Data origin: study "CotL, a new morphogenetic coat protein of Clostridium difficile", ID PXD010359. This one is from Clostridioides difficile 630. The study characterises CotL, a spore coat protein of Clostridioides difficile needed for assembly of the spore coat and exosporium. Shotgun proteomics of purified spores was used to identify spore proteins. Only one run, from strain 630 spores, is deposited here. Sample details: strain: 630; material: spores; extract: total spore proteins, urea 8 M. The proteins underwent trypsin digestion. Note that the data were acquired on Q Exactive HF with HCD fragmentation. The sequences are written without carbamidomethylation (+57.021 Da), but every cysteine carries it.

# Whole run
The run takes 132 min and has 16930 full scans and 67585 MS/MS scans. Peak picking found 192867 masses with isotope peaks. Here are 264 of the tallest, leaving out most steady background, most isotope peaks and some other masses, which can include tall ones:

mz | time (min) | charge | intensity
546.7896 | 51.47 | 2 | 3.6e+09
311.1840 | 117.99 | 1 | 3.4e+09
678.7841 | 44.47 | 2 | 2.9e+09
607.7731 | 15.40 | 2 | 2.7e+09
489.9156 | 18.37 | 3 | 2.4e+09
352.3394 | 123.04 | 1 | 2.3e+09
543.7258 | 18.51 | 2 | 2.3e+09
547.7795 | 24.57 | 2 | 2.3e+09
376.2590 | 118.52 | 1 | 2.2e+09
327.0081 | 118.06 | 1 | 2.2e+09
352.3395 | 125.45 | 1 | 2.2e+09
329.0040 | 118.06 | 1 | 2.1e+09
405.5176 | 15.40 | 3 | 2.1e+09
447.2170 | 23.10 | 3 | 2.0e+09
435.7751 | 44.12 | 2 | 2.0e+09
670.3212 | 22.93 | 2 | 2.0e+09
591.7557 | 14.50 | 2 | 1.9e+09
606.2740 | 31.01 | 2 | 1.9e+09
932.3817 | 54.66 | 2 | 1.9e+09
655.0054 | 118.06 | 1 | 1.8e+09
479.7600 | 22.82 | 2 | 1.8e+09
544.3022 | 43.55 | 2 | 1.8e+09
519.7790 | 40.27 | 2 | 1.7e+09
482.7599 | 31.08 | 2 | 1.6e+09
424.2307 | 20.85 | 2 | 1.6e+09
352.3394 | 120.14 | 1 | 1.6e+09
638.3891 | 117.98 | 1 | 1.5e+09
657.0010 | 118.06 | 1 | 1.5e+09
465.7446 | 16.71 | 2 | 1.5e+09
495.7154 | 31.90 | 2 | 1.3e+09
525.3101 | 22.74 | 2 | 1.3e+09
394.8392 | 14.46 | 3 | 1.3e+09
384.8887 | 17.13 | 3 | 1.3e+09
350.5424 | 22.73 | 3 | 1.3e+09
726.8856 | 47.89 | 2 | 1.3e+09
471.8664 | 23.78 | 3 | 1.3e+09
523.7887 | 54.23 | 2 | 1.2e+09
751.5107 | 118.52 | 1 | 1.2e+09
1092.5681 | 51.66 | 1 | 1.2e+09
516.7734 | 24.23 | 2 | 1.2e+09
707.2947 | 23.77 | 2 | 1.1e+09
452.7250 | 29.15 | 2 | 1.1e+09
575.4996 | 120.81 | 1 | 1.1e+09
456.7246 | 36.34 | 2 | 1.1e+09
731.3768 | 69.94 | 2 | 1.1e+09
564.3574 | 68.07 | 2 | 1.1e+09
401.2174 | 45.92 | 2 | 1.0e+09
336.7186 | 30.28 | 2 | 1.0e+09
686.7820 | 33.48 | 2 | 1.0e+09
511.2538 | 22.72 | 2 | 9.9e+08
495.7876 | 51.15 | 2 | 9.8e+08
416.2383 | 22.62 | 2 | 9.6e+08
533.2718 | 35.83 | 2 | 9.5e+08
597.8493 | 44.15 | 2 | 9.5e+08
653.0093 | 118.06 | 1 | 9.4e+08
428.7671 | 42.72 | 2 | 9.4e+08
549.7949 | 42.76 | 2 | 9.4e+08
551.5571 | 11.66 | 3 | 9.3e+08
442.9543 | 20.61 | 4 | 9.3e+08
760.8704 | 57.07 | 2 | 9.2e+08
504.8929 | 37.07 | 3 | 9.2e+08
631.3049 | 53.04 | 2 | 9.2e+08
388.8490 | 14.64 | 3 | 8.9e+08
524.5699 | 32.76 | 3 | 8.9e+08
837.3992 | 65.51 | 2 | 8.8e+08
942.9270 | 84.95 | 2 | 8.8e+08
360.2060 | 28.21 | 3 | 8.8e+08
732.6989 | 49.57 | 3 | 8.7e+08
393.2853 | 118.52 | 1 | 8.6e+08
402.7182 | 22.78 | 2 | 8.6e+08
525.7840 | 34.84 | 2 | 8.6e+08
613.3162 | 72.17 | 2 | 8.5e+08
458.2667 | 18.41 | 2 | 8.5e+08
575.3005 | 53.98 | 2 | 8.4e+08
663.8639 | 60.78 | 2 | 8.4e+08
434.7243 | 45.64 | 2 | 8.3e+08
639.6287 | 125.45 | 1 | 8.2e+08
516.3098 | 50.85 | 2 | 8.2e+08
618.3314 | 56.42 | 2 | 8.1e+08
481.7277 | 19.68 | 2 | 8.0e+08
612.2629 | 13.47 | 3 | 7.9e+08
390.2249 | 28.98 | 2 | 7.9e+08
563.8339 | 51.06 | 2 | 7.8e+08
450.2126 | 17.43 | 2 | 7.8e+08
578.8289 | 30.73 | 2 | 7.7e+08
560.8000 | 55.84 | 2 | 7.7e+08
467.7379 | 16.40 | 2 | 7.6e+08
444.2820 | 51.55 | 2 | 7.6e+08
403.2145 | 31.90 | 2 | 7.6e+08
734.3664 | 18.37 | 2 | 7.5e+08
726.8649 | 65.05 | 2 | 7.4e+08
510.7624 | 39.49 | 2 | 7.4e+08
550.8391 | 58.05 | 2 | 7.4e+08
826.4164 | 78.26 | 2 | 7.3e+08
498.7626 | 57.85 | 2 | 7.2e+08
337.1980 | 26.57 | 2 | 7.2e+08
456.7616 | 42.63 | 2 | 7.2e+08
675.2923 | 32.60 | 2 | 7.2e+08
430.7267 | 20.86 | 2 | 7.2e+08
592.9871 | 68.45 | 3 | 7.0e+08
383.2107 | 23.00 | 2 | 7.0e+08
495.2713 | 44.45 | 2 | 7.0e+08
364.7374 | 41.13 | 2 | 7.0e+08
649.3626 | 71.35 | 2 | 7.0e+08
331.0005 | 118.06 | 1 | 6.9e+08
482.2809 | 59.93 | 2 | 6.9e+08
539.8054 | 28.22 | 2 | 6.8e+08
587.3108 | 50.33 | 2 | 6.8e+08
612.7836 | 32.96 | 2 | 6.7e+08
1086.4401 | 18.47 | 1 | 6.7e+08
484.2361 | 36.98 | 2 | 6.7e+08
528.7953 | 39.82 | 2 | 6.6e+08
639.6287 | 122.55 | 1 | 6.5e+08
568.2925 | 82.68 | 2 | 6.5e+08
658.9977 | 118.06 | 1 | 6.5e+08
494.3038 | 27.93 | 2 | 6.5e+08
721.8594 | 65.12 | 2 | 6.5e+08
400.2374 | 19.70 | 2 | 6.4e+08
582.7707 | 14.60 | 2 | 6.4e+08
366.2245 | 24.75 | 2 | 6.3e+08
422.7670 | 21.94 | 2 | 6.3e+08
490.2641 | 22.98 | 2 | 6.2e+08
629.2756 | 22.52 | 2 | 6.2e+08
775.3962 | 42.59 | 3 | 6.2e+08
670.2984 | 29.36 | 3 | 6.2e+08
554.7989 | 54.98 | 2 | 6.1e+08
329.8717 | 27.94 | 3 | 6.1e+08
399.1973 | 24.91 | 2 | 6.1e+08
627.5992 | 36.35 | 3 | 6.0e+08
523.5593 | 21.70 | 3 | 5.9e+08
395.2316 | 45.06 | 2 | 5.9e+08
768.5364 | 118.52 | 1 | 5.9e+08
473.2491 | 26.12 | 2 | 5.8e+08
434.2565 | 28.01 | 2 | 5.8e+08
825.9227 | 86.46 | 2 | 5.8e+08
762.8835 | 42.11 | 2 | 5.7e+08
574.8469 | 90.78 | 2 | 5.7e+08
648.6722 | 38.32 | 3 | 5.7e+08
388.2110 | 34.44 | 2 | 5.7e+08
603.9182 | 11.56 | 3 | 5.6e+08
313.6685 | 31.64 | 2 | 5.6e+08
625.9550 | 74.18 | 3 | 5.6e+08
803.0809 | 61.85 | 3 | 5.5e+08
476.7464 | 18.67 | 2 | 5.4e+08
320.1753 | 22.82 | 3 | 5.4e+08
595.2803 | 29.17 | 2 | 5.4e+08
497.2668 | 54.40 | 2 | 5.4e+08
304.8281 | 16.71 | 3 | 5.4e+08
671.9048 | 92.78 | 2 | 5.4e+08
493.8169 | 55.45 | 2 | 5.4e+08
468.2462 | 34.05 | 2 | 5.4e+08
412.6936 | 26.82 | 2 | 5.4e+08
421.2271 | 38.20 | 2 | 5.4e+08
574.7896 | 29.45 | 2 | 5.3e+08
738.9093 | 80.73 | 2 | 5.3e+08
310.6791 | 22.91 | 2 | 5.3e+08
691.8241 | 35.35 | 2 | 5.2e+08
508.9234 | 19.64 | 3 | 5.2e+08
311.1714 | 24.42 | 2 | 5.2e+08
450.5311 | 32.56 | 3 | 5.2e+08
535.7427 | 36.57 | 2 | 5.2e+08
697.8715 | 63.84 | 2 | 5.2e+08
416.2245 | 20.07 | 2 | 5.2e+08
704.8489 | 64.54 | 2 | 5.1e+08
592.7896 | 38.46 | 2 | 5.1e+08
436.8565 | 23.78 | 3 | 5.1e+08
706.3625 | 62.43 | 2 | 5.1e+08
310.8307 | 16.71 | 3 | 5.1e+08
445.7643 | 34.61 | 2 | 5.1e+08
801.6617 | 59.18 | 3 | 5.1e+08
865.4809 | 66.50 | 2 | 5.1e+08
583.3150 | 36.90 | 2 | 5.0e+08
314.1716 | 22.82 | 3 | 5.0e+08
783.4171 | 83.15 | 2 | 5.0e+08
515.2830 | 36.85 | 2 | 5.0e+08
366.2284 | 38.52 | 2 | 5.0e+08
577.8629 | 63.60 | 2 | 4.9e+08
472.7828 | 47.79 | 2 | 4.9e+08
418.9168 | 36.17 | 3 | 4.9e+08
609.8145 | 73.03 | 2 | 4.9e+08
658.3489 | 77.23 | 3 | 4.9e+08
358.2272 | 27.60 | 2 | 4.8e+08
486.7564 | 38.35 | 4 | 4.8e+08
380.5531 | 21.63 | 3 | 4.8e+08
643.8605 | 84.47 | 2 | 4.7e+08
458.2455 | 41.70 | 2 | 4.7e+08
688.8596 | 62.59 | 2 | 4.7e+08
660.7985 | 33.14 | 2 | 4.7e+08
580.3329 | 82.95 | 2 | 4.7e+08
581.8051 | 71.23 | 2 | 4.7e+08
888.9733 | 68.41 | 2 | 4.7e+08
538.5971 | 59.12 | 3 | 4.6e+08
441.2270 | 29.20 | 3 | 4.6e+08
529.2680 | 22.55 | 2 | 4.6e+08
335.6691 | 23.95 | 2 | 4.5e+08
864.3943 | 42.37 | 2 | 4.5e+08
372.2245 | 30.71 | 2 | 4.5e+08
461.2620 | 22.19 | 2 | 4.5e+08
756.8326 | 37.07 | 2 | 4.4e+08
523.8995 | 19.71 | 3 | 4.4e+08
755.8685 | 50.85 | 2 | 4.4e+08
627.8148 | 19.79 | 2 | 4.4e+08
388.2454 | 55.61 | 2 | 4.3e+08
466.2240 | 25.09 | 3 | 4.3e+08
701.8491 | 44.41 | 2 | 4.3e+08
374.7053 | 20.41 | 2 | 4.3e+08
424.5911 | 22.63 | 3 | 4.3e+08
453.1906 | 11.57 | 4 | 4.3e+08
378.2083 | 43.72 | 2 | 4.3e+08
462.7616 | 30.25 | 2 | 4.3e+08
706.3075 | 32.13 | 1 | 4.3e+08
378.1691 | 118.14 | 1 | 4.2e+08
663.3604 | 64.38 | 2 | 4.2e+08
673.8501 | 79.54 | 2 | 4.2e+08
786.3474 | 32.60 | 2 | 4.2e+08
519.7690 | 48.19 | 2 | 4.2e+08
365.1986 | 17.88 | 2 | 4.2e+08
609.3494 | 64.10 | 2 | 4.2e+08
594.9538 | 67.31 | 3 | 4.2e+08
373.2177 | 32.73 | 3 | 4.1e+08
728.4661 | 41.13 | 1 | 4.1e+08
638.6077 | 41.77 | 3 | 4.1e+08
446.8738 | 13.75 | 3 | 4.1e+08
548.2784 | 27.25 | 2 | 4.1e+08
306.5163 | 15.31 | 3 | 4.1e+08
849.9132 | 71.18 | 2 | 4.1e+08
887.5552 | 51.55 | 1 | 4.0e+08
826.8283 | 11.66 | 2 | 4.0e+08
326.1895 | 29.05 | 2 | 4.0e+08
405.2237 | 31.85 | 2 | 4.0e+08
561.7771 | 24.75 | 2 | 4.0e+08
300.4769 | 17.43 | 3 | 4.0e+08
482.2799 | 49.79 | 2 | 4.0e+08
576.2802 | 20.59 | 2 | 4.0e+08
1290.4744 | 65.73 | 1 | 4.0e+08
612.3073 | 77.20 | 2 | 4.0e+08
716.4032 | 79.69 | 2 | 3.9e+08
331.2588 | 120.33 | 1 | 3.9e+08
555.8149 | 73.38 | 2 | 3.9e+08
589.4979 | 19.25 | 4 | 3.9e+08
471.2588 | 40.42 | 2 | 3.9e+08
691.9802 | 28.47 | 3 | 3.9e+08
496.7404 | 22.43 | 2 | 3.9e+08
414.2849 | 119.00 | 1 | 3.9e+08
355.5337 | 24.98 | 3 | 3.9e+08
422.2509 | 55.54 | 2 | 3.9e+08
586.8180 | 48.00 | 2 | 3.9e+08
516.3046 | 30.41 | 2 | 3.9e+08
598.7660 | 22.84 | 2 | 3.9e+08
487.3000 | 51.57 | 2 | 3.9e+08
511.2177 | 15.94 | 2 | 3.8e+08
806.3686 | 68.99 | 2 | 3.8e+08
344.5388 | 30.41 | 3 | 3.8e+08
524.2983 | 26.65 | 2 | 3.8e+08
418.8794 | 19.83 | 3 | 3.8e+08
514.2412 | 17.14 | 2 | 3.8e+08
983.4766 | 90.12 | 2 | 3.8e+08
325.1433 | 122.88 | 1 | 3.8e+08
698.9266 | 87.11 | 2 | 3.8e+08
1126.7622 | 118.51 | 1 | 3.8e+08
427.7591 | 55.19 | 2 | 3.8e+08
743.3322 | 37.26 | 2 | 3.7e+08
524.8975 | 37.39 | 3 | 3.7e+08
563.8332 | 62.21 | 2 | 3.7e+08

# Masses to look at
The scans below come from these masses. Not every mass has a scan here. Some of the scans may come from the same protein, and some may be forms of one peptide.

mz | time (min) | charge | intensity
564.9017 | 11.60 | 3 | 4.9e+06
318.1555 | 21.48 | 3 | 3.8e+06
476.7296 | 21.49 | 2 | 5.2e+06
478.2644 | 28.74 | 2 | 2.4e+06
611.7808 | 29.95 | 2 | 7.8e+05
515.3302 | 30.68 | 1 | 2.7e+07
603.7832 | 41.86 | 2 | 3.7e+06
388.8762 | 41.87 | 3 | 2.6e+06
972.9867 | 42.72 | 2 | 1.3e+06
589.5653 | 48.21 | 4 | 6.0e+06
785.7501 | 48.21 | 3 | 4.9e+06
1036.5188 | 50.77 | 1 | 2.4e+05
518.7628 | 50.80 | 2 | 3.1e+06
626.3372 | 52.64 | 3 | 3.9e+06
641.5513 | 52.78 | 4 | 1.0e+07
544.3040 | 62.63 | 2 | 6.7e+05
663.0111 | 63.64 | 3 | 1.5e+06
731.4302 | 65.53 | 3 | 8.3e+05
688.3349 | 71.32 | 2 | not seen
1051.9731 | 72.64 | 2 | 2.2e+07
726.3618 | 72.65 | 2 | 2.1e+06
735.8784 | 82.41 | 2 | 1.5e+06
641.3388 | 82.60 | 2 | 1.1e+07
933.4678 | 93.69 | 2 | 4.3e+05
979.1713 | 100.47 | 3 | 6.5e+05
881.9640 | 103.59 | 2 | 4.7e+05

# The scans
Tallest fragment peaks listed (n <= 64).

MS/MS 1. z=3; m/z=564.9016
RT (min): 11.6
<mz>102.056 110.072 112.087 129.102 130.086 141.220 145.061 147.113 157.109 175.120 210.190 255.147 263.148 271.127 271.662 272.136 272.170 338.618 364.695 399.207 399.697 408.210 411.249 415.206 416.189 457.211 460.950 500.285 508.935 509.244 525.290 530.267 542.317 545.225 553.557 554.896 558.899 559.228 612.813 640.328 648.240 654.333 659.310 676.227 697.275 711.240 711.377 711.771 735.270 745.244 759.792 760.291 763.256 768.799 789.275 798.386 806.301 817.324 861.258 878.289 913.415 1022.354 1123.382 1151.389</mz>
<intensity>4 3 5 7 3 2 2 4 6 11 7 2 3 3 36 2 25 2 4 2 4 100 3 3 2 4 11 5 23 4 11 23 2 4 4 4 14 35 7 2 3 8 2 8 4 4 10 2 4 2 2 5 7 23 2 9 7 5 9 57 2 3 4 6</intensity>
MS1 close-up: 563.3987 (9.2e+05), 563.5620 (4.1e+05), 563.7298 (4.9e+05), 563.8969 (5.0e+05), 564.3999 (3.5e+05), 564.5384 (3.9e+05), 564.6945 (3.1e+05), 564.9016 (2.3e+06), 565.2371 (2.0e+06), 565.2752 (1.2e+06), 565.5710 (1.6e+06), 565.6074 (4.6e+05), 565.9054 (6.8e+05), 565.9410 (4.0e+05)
Peak annotations: no ion series assigned
Candidates: unknown

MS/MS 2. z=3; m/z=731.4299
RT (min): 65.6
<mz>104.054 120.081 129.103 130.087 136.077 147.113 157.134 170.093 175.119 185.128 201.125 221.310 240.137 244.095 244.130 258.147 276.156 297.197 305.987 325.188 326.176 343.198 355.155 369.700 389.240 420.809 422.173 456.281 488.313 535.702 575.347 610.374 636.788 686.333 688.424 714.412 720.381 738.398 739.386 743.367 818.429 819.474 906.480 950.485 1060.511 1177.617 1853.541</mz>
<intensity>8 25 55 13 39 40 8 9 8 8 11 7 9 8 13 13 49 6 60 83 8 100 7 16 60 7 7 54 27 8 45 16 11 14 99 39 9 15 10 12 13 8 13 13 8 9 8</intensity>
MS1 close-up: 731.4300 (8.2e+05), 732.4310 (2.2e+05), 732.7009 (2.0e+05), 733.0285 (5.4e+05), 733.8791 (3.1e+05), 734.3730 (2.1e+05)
Peak annotations: no ion series assigned
Candidates: unassigned

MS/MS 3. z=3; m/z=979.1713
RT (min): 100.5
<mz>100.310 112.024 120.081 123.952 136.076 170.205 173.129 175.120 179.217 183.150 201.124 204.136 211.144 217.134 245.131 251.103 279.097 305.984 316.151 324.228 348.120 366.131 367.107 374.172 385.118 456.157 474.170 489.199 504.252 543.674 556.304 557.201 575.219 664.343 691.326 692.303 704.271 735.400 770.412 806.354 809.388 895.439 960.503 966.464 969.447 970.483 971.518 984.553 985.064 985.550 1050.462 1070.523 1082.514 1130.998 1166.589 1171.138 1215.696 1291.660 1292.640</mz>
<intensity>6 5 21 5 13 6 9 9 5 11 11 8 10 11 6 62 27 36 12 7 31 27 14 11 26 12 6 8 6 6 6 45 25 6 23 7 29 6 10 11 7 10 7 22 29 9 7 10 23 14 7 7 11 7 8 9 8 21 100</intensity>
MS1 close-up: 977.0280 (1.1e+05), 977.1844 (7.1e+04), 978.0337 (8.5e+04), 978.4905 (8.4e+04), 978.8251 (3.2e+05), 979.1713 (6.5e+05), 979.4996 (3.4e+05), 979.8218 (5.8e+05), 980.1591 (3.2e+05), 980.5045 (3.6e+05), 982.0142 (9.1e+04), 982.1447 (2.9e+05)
Peak annotations: 251.103 a2, 348.120 b3-H2O, 279.097 b2, 366.131 b3, 985.064 y19 2+ M+1, 120.081 F immonium, 136.076 Y immonium, 316.151 internal SLD, 374.172 internal PFE, 984.553 y19 2+, 1171.138 y22 2+, 489.199 internal DPFE, 1215.696 y12, 204.136 y2
Candidates:
* DYSLDPFEPTVLDNIKESGLDVLAVGK at M+1 (prob. 60%)
Protein: Phosphopentomutase (deoB, Q18B86), if the peptide is right

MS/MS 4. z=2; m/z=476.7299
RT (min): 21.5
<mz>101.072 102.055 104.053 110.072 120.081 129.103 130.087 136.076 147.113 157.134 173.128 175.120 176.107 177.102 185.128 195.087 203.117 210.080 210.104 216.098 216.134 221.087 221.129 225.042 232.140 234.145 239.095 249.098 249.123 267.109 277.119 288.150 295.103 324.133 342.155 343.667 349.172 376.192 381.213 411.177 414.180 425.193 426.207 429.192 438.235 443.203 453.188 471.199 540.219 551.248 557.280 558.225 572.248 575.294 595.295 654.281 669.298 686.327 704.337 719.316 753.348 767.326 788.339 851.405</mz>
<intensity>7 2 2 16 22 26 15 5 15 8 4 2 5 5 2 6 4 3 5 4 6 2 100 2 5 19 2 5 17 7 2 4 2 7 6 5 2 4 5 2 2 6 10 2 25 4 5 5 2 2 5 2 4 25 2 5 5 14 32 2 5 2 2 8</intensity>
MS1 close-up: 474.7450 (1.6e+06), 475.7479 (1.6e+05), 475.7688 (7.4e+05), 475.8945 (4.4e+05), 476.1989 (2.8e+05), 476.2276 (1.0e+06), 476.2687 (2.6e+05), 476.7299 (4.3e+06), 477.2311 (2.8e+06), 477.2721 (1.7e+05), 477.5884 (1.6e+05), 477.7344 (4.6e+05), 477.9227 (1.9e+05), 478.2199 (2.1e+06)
Peak annotations: 221.129 a2, 704.337 y6, 129.103 y1-H2O, 575.294 y5, 438.235 y4, 120.081 F immonium, 234.145 y2, 249.123 b2, 110.072 H immonium, 147.113 y1, 130.087 y1-NH3, 686.327 y6-H2O, 426.207 y7 2+, 851.405 y7, 324.133 internal EHG, 267.109 internal EH, 195.087 internal HG, 342.155 internal HGF, 216.134 y2-H2O, 343.667 y6-H2O 2+, 381.213 y3, 557.280 y5-H2O, 471.199 internal FEHG, 249.098 internal EH-H2O, 572.248 b5, 288.150 y5 2+, 719.316 b6, 102.055 E immonium, 788.339 b7-H2O, 277.119 internal FE, 429.192 internal HGFS, 414.180 internal FEH
Candidates:
* TFEHGFSK (prob. 99%)
Protein: Phosphopentomutase (deoB, Q18B86)

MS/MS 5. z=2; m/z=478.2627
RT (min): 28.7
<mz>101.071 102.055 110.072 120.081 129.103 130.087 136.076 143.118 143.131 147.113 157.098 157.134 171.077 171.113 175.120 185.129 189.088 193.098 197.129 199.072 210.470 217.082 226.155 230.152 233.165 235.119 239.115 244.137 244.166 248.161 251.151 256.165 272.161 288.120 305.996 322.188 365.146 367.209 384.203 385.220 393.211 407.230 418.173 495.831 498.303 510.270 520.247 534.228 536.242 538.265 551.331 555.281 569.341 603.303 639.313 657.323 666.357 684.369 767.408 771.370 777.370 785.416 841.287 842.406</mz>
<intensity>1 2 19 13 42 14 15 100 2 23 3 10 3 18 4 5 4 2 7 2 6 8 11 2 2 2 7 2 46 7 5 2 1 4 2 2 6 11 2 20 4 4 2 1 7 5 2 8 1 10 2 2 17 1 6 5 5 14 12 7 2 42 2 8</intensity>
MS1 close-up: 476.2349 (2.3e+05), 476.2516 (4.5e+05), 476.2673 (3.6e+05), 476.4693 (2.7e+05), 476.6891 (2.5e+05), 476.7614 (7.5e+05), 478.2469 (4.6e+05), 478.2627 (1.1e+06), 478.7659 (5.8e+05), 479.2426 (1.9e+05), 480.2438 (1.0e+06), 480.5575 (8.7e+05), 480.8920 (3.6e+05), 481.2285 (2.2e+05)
Peak annotations: 143.118 a2, 244.166 a3, 129.103 y1-H2O, 785.416 y7, 147.113 y1, 385.220 y3, 110.072 H immonium, 171.113 b2, 569.341 y5, 130.087 y1-NH3, 684.369 y6, 767.408 y7-H2O, 367.209 y3-H2O, 157.134 internal AI-CO, 217.082 internal TD, 239.115 internal HT, 498.303 y4, 248.161 y2, 666.357 y6-H2O, 185.129 internal AI, 251.151 internal IH, 288.120 internal TDA, 393.211 y7 2+, 189.088 internal TD-CO, 551.331 y5-H2O, 199.072 internal TD-H2O, 384.203 y7-H2O 2+, 322.188 internal AIH, 230.152 y2-H2O, 272.161 b3
Candidates:
* GITDAIHTK (prob. 99%)
Protein: Phosphopentomutase (deoB, Q18B86)

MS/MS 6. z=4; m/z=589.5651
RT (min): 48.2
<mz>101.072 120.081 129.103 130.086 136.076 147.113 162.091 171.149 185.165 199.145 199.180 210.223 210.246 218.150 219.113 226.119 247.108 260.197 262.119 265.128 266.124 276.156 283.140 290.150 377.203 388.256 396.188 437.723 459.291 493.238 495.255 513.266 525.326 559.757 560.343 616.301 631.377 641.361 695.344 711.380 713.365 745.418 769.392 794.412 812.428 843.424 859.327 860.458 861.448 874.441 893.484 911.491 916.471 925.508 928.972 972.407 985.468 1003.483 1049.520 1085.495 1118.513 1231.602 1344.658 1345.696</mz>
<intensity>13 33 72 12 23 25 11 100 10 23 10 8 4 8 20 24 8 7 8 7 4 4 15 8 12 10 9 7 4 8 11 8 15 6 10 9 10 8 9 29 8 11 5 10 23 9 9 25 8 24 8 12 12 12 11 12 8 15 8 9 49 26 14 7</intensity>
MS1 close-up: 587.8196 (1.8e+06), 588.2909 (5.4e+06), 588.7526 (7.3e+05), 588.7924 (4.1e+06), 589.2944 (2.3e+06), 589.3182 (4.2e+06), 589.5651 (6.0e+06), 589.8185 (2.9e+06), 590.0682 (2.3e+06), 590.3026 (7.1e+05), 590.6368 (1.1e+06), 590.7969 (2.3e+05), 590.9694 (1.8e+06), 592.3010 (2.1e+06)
Peak annotations: 171.149 a2, 129.103 y1-H2O, 1118.513 y9, 711.380 y6, 1231.602 y10, 147.113 y1, 874.441 y7, 136.076 Y immonium, 199.145 b2, 1003.483 y8, 101.072 Q immonium, 130.086 y1-NH3, 911.491 b10, 928.972 y17 2+, 388.256 y3, 616.301 y10 2+, 893.484 b10-H2O, 985.468 y8-H2O, 713.365 y12-H2O 2+, 513.266 internal PASGTV, 493.238 y8-H2O 2+, 260.197 y2, 437.723 y7 2+, 559.757 y9 2+, 266.124 internal HQ
Candidates:
* VVGNKPASGTVIIDEYGEHQIK at M+1 (prob. 99%)
Protein: Phosphopentomutase (deoB, Q18B86)

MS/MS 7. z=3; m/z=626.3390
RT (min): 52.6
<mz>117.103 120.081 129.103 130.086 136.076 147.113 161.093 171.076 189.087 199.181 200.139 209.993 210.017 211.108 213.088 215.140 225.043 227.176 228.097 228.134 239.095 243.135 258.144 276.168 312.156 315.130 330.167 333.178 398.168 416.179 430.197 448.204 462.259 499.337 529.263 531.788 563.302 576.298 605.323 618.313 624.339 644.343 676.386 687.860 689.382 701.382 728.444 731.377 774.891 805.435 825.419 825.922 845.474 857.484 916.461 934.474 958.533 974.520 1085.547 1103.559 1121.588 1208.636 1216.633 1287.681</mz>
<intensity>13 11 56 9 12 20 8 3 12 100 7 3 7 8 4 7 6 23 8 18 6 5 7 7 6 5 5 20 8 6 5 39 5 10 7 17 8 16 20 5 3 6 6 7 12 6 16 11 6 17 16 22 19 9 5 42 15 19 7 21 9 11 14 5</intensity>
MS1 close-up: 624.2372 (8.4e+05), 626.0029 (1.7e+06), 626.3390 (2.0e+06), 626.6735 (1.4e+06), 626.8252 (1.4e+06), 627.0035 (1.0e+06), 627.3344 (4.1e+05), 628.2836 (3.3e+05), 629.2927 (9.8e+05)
Peak annotations: no ion series assigned
Candidates: unidentified

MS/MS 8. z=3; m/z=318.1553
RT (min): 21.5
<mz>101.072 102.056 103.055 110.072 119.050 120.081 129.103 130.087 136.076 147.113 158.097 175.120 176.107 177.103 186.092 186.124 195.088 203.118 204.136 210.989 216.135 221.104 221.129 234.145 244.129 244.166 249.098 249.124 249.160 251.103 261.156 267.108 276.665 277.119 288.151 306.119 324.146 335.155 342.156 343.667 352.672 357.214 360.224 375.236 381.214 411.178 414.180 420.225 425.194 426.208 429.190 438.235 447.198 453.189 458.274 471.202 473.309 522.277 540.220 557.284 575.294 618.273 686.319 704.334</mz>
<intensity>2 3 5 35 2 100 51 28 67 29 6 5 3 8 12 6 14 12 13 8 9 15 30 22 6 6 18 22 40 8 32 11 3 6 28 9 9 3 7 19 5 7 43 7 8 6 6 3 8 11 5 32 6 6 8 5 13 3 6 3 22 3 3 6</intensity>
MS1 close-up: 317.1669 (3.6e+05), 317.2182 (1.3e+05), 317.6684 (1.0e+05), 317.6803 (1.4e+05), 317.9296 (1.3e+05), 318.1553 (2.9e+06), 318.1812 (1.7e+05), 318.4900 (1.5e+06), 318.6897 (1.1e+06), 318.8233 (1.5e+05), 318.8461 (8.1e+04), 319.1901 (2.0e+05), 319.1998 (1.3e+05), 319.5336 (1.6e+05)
The same neutral mass as scan 4, in a different charge state and at about the same time. Recurring here: scan 4's y1, y2, y3, y4, y5, y5 2+, y6 and y7 2+.
Peak annotations: 120.081 F immonium, 129.103 y1-H2O, 110.072 H immonium, 438.235 y4, 221.129 a2, 147.113 y1, 130.087 y1-NH3, 288.151 y5 2+, 575.294 y5, 249.124 b2, 234.145 y2, 343.667 y6-H2O 2+, 249.098 internal EH-H2O, 195.088 internal HG, 267.108 internal EH, 426.208 y7 2+, 216.135 y2-H2O, 381.214 y3, 342.156 internal HGF, 414.180 internal FEH, 704.334 y6, 277.119 internal FE, 429.190 internal HGFS, 471.202 internal FEHG, 352.672 y6 2+, 102.056 E immonium, 557.284 y5-H2O, 420.225 y4-H2O
Candidates:
* TFEHGFSK (prob. 99%)
Protein: Phosphopentomutase (deoB, Q18B86)

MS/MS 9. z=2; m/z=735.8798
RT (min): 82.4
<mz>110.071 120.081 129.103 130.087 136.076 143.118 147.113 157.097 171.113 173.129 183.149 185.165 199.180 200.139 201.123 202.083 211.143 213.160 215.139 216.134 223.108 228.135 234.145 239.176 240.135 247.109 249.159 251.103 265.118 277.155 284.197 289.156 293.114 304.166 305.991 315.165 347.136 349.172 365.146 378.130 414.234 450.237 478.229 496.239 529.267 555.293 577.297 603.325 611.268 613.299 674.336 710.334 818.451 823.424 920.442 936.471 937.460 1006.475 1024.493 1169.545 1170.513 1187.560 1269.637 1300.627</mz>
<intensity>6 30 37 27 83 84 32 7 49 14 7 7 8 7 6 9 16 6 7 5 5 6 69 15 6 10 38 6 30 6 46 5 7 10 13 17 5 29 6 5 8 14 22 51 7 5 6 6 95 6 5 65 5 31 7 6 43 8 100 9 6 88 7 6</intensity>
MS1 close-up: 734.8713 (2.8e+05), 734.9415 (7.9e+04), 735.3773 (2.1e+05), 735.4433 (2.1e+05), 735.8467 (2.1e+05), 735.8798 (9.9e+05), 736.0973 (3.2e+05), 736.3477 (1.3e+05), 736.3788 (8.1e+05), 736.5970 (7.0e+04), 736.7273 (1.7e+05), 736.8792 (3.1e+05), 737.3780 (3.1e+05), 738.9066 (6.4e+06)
Peak annotations: 1024.493 y9, 611.268 y5, 1187.560 y10, 143.118 a2, 136.076 Y immonium, 234.145 y2, 710.334 y6, 496.239 y4, 171.113 b2, 284.197 b3, 937.460 y8, 249.159 internal IY-CO, 129.103 y1-H2O, 147.113 y1, 823.424 y7, 120.081 F immonium, 349.172 y3, 130.087 y1-NH3, 478.229 y4-H2O, 315.165 internal SNL, 202.083 internal SN, 1169.545 y10-H2O, 414.234 internal SNLV, 1006.475 y9-H2O, 920.442 y8-NH3, 200.139 internal NL-CO, 185.165 internal LV-CO, 365.146 internal YSN, 277.155 internal IY, 251.103 internal YS, 228.135 internal NL, 213.160 internal LV, 223.108 internal YS-CO, 378.130 internal DFD, 347.136 internal YSN-H2O, 216.134 y2-H2O
Candidates:
* GLIYSNLVDFDSK (prob. 99%)
Protein: Phosphopentomutase (deoB, Q18B86)

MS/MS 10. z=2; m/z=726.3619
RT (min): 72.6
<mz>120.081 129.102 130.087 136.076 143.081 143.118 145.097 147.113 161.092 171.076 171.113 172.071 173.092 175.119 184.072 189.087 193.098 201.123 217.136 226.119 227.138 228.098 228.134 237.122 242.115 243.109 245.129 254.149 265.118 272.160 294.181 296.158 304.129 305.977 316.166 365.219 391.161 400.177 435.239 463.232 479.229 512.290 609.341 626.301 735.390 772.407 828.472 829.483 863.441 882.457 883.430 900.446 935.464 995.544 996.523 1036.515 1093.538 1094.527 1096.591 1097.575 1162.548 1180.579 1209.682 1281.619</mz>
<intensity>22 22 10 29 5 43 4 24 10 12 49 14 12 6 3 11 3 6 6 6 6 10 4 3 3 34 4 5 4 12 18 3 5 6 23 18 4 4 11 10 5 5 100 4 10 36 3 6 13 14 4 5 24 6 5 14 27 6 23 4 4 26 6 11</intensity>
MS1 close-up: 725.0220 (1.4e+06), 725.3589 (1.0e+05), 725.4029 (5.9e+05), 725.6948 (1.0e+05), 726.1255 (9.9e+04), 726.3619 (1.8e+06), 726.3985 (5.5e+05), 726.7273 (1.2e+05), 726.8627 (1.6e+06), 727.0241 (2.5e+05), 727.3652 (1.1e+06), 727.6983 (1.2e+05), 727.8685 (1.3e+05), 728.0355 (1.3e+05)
Peak annotations: 609.341 y5, 171.113 b2, 143.118 a2, 772.407 y6, 136.076 Y immonium, 1093.538 y9, 1180.579 y10, 935.464 y7, 147.113 y1, 316.166 internal PFA, 120.081 F immonium, 129.102 y1-H2O, 294.181 y2, 365.219 y3, 1036.515 y8, 173.092 internal AT, 171.076 internal TS-H2O, 272.160 b3, 189.087 internal TS, 1281.619 y11, 161.092 internal TS-CO, 463.232 internal PFAF, 130.087 y1-NH3, 217.136 internal PF-CO, 479.229 internal YPFA, 254.149 b3-H2O, 512.290 y4, 245.129 internal PF, 265.118 internal TY, 145.097 internal AT-CO, 237.122 internal TY-CO
Candidates:
* VATSGTYYPFAFK (prob. 99%)
Protein: ABC-type transport system,cystine/aminoacid-family extracellular solute-binding protein (CD630_21770, Q185W5)

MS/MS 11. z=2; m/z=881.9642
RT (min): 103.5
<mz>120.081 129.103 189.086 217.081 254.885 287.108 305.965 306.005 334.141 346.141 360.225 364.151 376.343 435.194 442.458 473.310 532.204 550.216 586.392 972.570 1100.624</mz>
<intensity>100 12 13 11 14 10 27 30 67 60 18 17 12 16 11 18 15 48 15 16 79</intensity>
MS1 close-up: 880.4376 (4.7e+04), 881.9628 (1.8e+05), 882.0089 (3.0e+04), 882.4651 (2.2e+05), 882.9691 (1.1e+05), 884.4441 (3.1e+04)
Peak annotations: 120.081 F immonium, 1100.624 y11, 334.141 internal FAD, 346.141 b3-H2O, 550.216 b5, 473.310 y4, 360.225 y3, 364.151 b3, 435.194 b4, 972.570 y9, 532.204 b5-H2O, 586.392 y5, 189.086 a2, 129.103 y1-H2O, 217.081 b2
Candidates:
* DTFADIGATVADILNVK (prob. 99%)
Protein: Phosphopentomutase (deoB, Q18B86)

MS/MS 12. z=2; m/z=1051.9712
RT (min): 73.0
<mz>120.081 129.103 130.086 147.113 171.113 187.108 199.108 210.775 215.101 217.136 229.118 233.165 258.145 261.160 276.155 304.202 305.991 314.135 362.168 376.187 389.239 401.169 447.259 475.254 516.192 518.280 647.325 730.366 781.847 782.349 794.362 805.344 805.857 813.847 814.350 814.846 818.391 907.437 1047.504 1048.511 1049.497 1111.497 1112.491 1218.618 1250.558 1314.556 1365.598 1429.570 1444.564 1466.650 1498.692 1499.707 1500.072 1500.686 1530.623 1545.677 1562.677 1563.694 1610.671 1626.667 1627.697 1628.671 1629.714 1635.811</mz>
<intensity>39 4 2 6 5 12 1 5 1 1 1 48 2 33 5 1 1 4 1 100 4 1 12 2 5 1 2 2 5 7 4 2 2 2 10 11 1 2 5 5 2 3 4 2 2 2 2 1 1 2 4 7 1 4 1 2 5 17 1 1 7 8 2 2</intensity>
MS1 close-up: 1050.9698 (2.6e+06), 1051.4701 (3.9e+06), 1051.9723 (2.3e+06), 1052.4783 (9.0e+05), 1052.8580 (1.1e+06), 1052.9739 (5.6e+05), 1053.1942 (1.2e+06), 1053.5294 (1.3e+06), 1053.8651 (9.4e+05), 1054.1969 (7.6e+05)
Peak annotations: no ion series assigned
Candidates: none found

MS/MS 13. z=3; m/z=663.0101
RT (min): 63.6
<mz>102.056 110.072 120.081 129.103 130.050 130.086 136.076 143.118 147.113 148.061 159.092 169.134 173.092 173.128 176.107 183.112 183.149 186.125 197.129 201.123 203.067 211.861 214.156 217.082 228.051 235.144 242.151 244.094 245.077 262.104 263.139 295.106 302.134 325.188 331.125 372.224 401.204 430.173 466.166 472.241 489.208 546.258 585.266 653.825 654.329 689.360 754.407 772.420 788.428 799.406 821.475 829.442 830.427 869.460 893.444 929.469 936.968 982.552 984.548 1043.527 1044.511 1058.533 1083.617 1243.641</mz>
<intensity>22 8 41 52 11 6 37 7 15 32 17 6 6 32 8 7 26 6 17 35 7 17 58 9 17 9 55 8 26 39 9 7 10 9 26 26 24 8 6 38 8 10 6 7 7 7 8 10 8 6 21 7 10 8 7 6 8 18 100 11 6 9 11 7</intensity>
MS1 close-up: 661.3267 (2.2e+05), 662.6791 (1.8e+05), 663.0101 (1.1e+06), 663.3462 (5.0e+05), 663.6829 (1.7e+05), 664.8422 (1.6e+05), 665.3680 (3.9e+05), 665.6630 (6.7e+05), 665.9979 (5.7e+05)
Peak annotations: 262.104 y2, 472.241 y4, 201.123 b2, 173.128 a2, 148.061 y1, 245.077 y2-NH3, 331.125 internal SEN, 102.056 E immonium, 159.092 W immonium, 130.050 y1-H2O, 1043.527 b9, 830.427 y7, 325.188 internal PIN, 1058.533 y9, 936.968 y16 2+, 430.173 internal ENW, 244.094 y2-H2O, 1243.641 y11, 183.112 b2-H2O, 893.444 y15 2+
Candidates:
* ISENWLGKDITKEPINE at M+1 (prob. 98%)
Protein: ABC-type transport system,cystine/aminoacid-family extracellular solute-binding protein (CD630_21770, Q185W5)

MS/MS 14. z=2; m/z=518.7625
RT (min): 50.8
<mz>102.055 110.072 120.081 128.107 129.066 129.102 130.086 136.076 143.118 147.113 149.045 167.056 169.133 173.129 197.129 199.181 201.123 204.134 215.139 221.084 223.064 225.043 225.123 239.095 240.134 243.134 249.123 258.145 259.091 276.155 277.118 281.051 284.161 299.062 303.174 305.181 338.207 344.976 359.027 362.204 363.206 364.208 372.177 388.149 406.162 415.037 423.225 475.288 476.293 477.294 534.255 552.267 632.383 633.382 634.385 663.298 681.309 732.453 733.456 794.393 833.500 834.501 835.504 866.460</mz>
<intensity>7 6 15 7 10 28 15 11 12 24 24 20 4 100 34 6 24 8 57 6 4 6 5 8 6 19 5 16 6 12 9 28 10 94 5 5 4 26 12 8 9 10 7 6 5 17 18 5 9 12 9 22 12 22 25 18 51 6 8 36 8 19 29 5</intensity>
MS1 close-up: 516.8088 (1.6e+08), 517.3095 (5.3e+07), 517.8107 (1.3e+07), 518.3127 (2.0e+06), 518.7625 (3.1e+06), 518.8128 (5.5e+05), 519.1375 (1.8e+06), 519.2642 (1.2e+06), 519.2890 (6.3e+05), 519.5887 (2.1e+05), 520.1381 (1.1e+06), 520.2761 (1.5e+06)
Peak annotations: 215.139 a2, 681.309 y5, 794.393 y6, 129.102 y1-H2O, 147.113 y1, 552.267 y4, 243.134 b2, 423.225 y3, 663.298 y5-H2O, 258.145 y2-H2O, 120.081 F immonium, 130.086 y1-NH3, 276.155 y2, 534.255 y4-H2O, 102.055 a1, 372.177 internal IEE, 388.149 internal EEF-H2O, 406.162 internal EEF, 225.123 b2-H2O, 338.207 b3-H2O
Candidates:
* EIIEEFEK (prob. 99%)
Protein: Phosphopentomutase (deoB, Q18B86)

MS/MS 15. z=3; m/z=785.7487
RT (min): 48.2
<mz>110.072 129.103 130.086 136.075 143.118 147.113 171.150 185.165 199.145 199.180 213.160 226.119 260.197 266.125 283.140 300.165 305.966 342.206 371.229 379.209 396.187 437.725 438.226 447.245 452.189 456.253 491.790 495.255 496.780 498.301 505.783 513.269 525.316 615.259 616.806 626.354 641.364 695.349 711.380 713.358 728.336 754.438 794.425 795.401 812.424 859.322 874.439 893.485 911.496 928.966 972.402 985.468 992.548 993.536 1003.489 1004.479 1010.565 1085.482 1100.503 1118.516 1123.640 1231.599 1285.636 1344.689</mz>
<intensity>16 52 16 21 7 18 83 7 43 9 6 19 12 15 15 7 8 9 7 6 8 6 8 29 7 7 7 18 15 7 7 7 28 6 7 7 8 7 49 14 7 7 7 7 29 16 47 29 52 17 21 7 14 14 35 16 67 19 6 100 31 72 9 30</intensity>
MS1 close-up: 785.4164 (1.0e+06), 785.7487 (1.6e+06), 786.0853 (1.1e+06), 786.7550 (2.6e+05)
Peak annotations: 1118.516 y9, 171.150 a2, 1231.599 y10, 1010.565 b11, 911.496 b10, 129.103 y1-H2O, 711.380 y6, 874.439 y7, 199.145 b2, 1003.489 y8, 1123.640 b12, 1344.689 y11, 893.485 b10-H2O, 447.245 b10-H2O 2+, 525.316 y4, 136.075 Y immonium, 147.113 y1, 928.966 y17 2+, 130.086 y1-NH3, 110.072 H immonium, 496.780 b11-H2O 2+, 266.125 internal HQ, 992.548 b11-H2O, 993.536 b11-NH3, 260.197 y2, 438.226 y7 2+ M+1, 513.269 internal PASGTV, 505.783 b11 2+, 371.229 y3-NH3, 300.165 internal GNK, 452.189 internal GEHQ, 456.253 b10 2+, 985.468 y8-H2O, 185.165 internal VI-CO, 498.301 b5, 213.160 internal VI, 1100.503 y9-H2O, 437.725 y7 2+, 379.209 internal HQI
Candidates:
* VVGNKPASGTVIIDEYGEHQIK at M+1 (prob. 99%)
Protein: Phosphopentomutase (deoB, Q18B86)

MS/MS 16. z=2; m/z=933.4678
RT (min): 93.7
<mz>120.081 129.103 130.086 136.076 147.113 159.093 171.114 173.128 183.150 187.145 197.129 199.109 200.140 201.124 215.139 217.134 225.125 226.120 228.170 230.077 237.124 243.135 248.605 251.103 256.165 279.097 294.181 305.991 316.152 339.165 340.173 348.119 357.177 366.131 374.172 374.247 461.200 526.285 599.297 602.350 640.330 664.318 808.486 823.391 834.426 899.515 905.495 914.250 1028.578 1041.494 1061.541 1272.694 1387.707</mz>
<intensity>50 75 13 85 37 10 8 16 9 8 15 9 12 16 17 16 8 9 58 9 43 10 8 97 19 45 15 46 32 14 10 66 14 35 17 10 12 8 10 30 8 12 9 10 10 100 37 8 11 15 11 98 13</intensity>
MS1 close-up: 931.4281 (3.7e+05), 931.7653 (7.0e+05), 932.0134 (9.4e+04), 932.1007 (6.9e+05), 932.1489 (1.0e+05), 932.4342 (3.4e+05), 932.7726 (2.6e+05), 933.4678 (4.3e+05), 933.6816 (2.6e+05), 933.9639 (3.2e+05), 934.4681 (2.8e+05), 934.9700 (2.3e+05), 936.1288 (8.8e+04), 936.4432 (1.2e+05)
Peak annotations: 899.515 y8, 1272.694 y11, 251.103 a2, 136.076 Y immonium, 129.103 y1-H2O, 348.119 b3-H2O, 120.081 F immonium, 279.097 b2, 147.113 y1, 366.131 b3, 316.152 internal SLD, 602.350 y5, 374.172 internal PFE, 201.124 internal SL, 173.128 internal SL-CO, 1387.707 y12, 130.086 y1-NH3, 461.200 b4-H2O, 1028.578 y9, 230.077 internal DN, 199.109 internal PT, 640.330 internal PTVLDN, 171.114 internal PT-CO, 526.285 internal PTVLD
Candidates:
* DYSLDPFEPTVLDNIK (prob. 90%)
Protein: Phosphopentomutase (deoB, Q18B86)

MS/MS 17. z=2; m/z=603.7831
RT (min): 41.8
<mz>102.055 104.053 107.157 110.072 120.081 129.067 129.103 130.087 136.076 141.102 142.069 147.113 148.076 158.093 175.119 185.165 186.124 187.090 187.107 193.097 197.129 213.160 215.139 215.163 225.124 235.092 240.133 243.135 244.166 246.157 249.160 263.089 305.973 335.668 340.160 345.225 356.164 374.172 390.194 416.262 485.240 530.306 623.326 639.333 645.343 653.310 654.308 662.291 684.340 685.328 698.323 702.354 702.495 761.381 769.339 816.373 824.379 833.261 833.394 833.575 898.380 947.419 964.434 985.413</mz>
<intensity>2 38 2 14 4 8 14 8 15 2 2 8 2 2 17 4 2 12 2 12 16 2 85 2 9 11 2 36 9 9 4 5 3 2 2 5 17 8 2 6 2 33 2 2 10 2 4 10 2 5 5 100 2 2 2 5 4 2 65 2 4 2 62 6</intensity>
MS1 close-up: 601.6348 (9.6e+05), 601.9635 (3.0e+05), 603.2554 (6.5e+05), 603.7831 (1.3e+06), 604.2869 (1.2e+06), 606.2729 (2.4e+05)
Peak annotations: 702.354 y7, 215.139 a2, 833.394 y8, 964.434 y9, 104.053 M immonium, 243.135 b2, 530.306 y5, 175.119 y1, 356.164 b3-H2O, 235.092 internal MM-CO, 246.157 y2, 225.124 b2-H2O, 374.172 b3, 416.262 y4, 685.328 y7-NH3, 345.225 y3, 263.089 internal MM, 816.373 y8-NH3, 158.093 y1-NH3, 102.055 a1, 684.340 y7-H2O
Candidates:
* EIMMGDNAVAR (prob. 99%)
Protein: Phosphopentomutase (deoB, Q18B86)

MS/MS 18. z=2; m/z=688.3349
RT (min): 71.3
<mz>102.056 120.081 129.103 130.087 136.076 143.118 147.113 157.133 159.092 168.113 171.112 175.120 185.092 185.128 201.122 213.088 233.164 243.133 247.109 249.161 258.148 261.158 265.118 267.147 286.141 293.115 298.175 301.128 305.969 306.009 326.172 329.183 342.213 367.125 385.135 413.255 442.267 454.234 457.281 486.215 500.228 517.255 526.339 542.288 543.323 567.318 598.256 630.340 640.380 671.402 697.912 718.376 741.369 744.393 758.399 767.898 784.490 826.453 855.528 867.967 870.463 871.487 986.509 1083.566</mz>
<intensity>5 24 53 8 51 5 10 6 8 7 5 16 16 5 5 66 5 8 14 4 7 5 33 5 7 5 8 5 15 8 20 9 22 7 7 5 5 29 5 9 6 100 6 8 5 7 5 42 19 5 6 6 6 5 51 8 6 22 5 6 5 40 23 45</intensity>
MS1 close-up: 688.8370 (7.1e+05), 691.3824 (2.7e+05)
Peak annotations: 517.255 y4, 213.088 internal PD, 136.076 Y immonium, 758.399 y6, 1083.566 y9, 630.340 y5, 871.487 y7, 265.118 a2, 454.234 internal PDIQ, 986.509 y8, 326.172 internal PDI, 175.120 y1, 185.092 internal PD-CO, 542.288 y9 2+, 567.318 internal PDIQI, 741.369 y6-NH3, 500.228 y4-NH3, 293.115 b2, 102.056 a1
Candidates:
* EYPDIQIPNMR (prob. 98%)
Protein: Phosphopentomutase (deoB, Q18B86)

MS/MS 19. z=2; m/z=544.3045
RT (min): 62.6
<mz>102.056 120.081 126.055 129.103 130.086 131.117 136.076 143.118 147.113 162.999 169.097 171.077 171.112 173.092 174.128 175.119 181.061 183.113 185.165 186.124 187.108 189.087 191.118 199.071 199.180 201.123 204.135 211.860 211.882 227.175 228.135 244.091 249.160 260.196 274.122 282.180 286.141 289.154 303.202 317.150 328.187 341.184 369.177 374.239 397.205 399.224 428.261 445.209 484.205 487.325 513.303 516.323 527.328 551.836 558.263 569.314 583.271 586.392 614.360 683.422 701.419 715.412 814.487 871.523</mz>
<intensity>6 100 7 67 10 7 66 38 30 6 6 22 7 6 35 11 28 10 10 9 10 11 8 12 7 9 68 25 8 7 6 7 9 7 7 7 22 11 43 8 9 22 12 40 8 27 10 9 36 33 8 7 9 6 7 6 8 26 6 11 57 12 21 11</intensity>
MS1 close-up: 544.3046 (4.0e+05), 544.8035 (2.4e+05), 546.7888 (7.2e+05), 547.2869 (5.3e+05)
Peak annotations: 204.135 y2, 129.103 y1-H2O, 701.419 y7, 303.202 y3, 374.239 y4, 484.205 b5-H2O, 487.325 y5, 147.113 y1, 399.224 internal DVLA, 586.392 y6, 286.141 internal GLD, 369.177 b4-H2O, 199.071 b2-H2O, 189.087 a2, 871.523 y9, 130.086 y1-NH3, 187.108 y2-NH3, 328.187 internal LDV, 186.124 y2-H2O, 583.271 b6-H2O, 228.135 internal AVG, 102.056 a1
Candidates:
* ESGLDVLAVGK (prob. 99%)
Protein: Phosphopentomutase (deoB, Q18B86)

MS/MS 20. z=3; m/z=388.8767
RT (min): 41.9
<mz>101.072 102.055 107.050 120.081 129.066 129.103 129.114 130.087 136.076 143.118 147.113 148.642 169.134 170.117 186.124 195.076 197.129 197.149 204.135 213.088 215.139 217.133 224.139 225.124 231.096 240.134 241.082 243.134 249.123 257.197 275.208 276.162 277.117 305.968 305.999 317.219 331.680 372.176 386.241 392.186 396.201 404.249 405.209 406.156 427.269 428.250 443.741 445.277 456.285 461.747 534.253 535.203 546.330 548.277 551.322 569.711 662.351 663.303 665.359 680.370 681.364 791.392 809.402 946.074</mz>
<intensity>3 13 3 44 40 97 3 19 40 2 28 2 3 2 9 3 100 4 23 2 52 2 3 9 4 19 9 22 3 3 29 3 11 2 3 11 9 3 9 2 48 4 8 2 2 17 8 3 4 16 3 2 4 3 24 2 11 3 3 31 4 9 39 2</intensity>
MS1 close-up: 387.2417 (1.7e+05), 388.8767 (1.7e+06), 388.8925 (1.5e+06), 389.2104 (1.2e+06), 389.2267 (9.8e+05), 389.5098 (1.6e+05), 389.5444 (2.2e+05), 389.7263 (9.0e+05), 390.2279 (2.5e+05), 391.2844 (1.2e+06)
Against scan 14, this peptide measures about 128.10 Da heavier. Recurring here: that scan's b2 and y1. Shifted by that mass: scan 14's y2 to 404.249 (y3 here), y3 to 551.322 (y4 here), y4 to 680.370 (y5 here), y5 to 809.402 (y6 here).
Peak annotations: 129.103 y1-H2O, 215.139 a2, 396.201 y6-H2O 2+, 120.081 F immonium, 809.402 y6, 680.370 y5, 275.208 y2, 147.113 y1, 551.322 y4, 243.134 b2, 130.087 y1-NH3, 461.747 y7 2+, 102.055 a1, 277.117 internal EF, 662.351 y5-H2O, 791.392 y6-H2O, 331.680 y5-H2O 2+, 386.241 y3-H2O, 225.124 b2-H2O, 405.209 y6 2+, 404.249 y3, 257.197 y2-H2O, 249.123 internal EF-CO, 276.162 y4 2+, 372.176 internal IEE, 534.253 internal EFEK, 535.203 internal EEFE
Candidates:
* EIIEEFEKK (prob. 99%)
Protein: Phosphopentomutase (deoB, Q18B86)

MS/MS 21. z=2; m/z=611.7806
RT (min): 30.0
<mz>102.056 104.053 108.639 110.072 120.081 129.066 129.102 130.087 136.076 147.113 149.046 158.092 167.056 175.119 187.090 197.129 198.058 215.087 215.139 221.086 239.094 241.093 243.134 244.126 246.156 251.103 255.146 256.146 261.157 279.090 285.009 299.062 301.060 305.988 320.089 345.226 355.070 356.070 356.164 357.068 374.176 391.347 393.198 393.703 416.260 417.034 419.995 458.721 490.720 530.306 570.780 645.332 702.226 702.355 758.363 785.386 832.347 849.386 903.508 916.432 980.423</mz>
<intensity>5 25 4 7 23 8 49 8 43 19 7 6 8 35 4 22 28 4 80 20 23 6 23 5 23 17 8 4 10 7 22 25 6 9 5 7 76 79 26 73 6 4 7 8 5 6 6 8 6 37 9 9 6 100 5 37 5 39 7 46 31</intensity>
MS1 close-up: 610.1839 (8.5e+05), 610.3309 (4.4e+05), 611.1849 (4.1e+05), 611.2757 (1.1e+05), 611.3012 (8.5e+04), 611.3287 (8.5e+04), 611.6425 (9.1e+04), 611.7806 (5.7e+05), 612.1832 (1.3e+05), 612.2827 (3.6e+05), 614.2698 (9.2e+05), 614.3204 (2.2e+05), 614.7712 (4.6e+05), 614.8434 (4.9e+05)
Against scan 17, the neutral mass is about 16.00 Da heavier. The peaks in common include scan 17's b2, b3, y1, y2, y3, y4, y5 and y7. Shifted by that mass: that scan's y8 to 849.386, y9 to 980.423.
Peak annotations: 702.355 y7, 215.139 a2, 916.432 y9-CH4SO, 849.386 y8, 785.386 y8-CH4SO, 530.306 y5, 175.119 y1, 980.423 y9, 356.164 b3-H2O, 104.053 M immonium, 246.156 y2, 243.134 b2, 645.332 y6, 458.721 y9-CH4SO 2+, 345.226 y3, 490.720 y9 2+, 374.176 b3, 158.092 y1-NH3, 416.260 y4, 102.056 a1, 320.089 internal M(ox)GD
Candidates:
* EIMM(ox)GDNAVAR (prob. 99%)
Protein: Phosphopentomutase (deoB, Q18B86)

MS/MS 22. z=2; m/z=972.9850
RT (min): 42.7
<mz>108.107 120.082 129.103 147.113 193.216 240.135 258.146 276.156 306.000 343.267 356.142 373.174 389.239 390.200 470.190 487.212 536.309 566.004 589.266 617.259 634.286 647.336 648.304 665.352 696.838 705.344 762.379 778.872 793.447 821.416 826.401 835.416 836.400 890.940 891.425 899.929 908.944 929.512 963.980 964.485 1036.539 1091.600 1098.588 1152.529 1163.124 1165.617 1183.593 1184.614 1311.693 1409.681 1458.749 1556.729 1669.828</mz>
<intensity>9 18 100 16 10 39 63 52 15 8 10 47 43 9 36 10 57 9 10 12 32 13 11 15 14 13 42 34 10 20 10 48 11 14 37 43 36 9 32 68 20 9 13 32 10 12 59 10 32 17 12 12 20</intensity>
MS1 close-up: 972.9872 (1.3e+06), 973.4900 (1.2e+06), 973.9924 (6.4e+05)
Peak annotations: no ion series assigned
Candidates: unassigned

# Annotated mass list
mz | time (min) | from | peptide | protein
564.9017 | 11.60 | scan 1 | unknown | -
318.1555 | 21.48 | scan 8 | TFEHGFSK | deoB
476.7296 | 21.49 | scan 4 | TFEHGFSK | deoB
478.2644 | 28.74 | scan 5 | GITDAIHTK | deoB
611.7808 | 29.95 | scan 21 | EIMM(ox)GDNAVAR | deoB
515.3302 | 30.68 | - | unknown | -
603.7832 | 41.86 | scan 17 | EIMMGDNAVAR | deoB
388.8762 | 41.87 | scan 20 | EIIEEFEKK | deoB
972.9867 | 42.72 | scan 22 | unknown | -
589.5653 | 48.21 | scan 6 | VVGNKPASGTVIIDEYGEHQIK at M+1 | deoB
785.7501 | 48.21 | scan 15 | VVGNKPASGTVIIDEYGEHQIK at M+1 | deoB
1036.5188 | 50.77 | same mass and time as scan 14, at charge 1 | EIIEEFEK | deoB
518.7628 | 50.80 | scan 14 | EIIEEFEK | deoB
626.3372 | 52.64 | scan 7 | unknown | -
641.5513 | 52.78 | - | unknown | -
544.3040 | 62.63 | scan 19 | ESGLDVLAVGK | deoB
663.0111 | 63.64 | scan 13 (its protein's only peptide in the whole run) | ISENWLGKDITKEPINE at M+1 | ABC-type transport system,cystine/aminoacid-family extracellular solute-binding protein (Q185W5) (rests on one peptide)
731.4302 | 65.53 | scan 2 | unknown | -
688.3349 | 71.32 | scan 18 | EYPDIQIPNMR | deoB
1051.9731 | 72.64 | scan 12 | unknown | -
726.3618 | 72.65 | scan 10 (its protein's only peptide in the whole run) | VATSGTYYPFAFK | ABC-type transport system,cystine/aminoacid-family extracellular solute-binding protein (Q185W5) (rests on one peptide)
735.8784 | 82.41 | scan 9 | GLIYSNLVDFDSK | deoB
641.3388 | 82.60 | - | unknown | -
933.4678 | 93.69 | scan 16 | DYSLDPFEPTVLDNIK | deoB
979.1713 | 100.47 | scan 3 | DYSLDPFEPTVLDNIKESGLDVLAVGK at M+1 (uncertain) | deoB, if the peptide is right
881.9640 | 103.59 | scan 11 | DTFADIGATVADILNVK | deoB

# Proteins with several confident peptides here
- Scans 4, 5, 6, 8, 9, 11, 14, 15, 16, 17, 18, 19, 20 and 21: 11 peptides of Phosphopentomutase (deoB, Q18B86). These scans cover residues 38-48, 101-117, 122-143, 180-190, 212-238, 247-255, 274-286 and 361-377 of its 390 residues. Scan 3 may belong here too.
- Scans 10 and 13: 2 peptides of ABC-type transport system,cystine/aminoacid-family extracellular solute-binding protein (CD630_21770, Q185W5). These scans cover residues 37-49 and 251-267 of its 267 residues.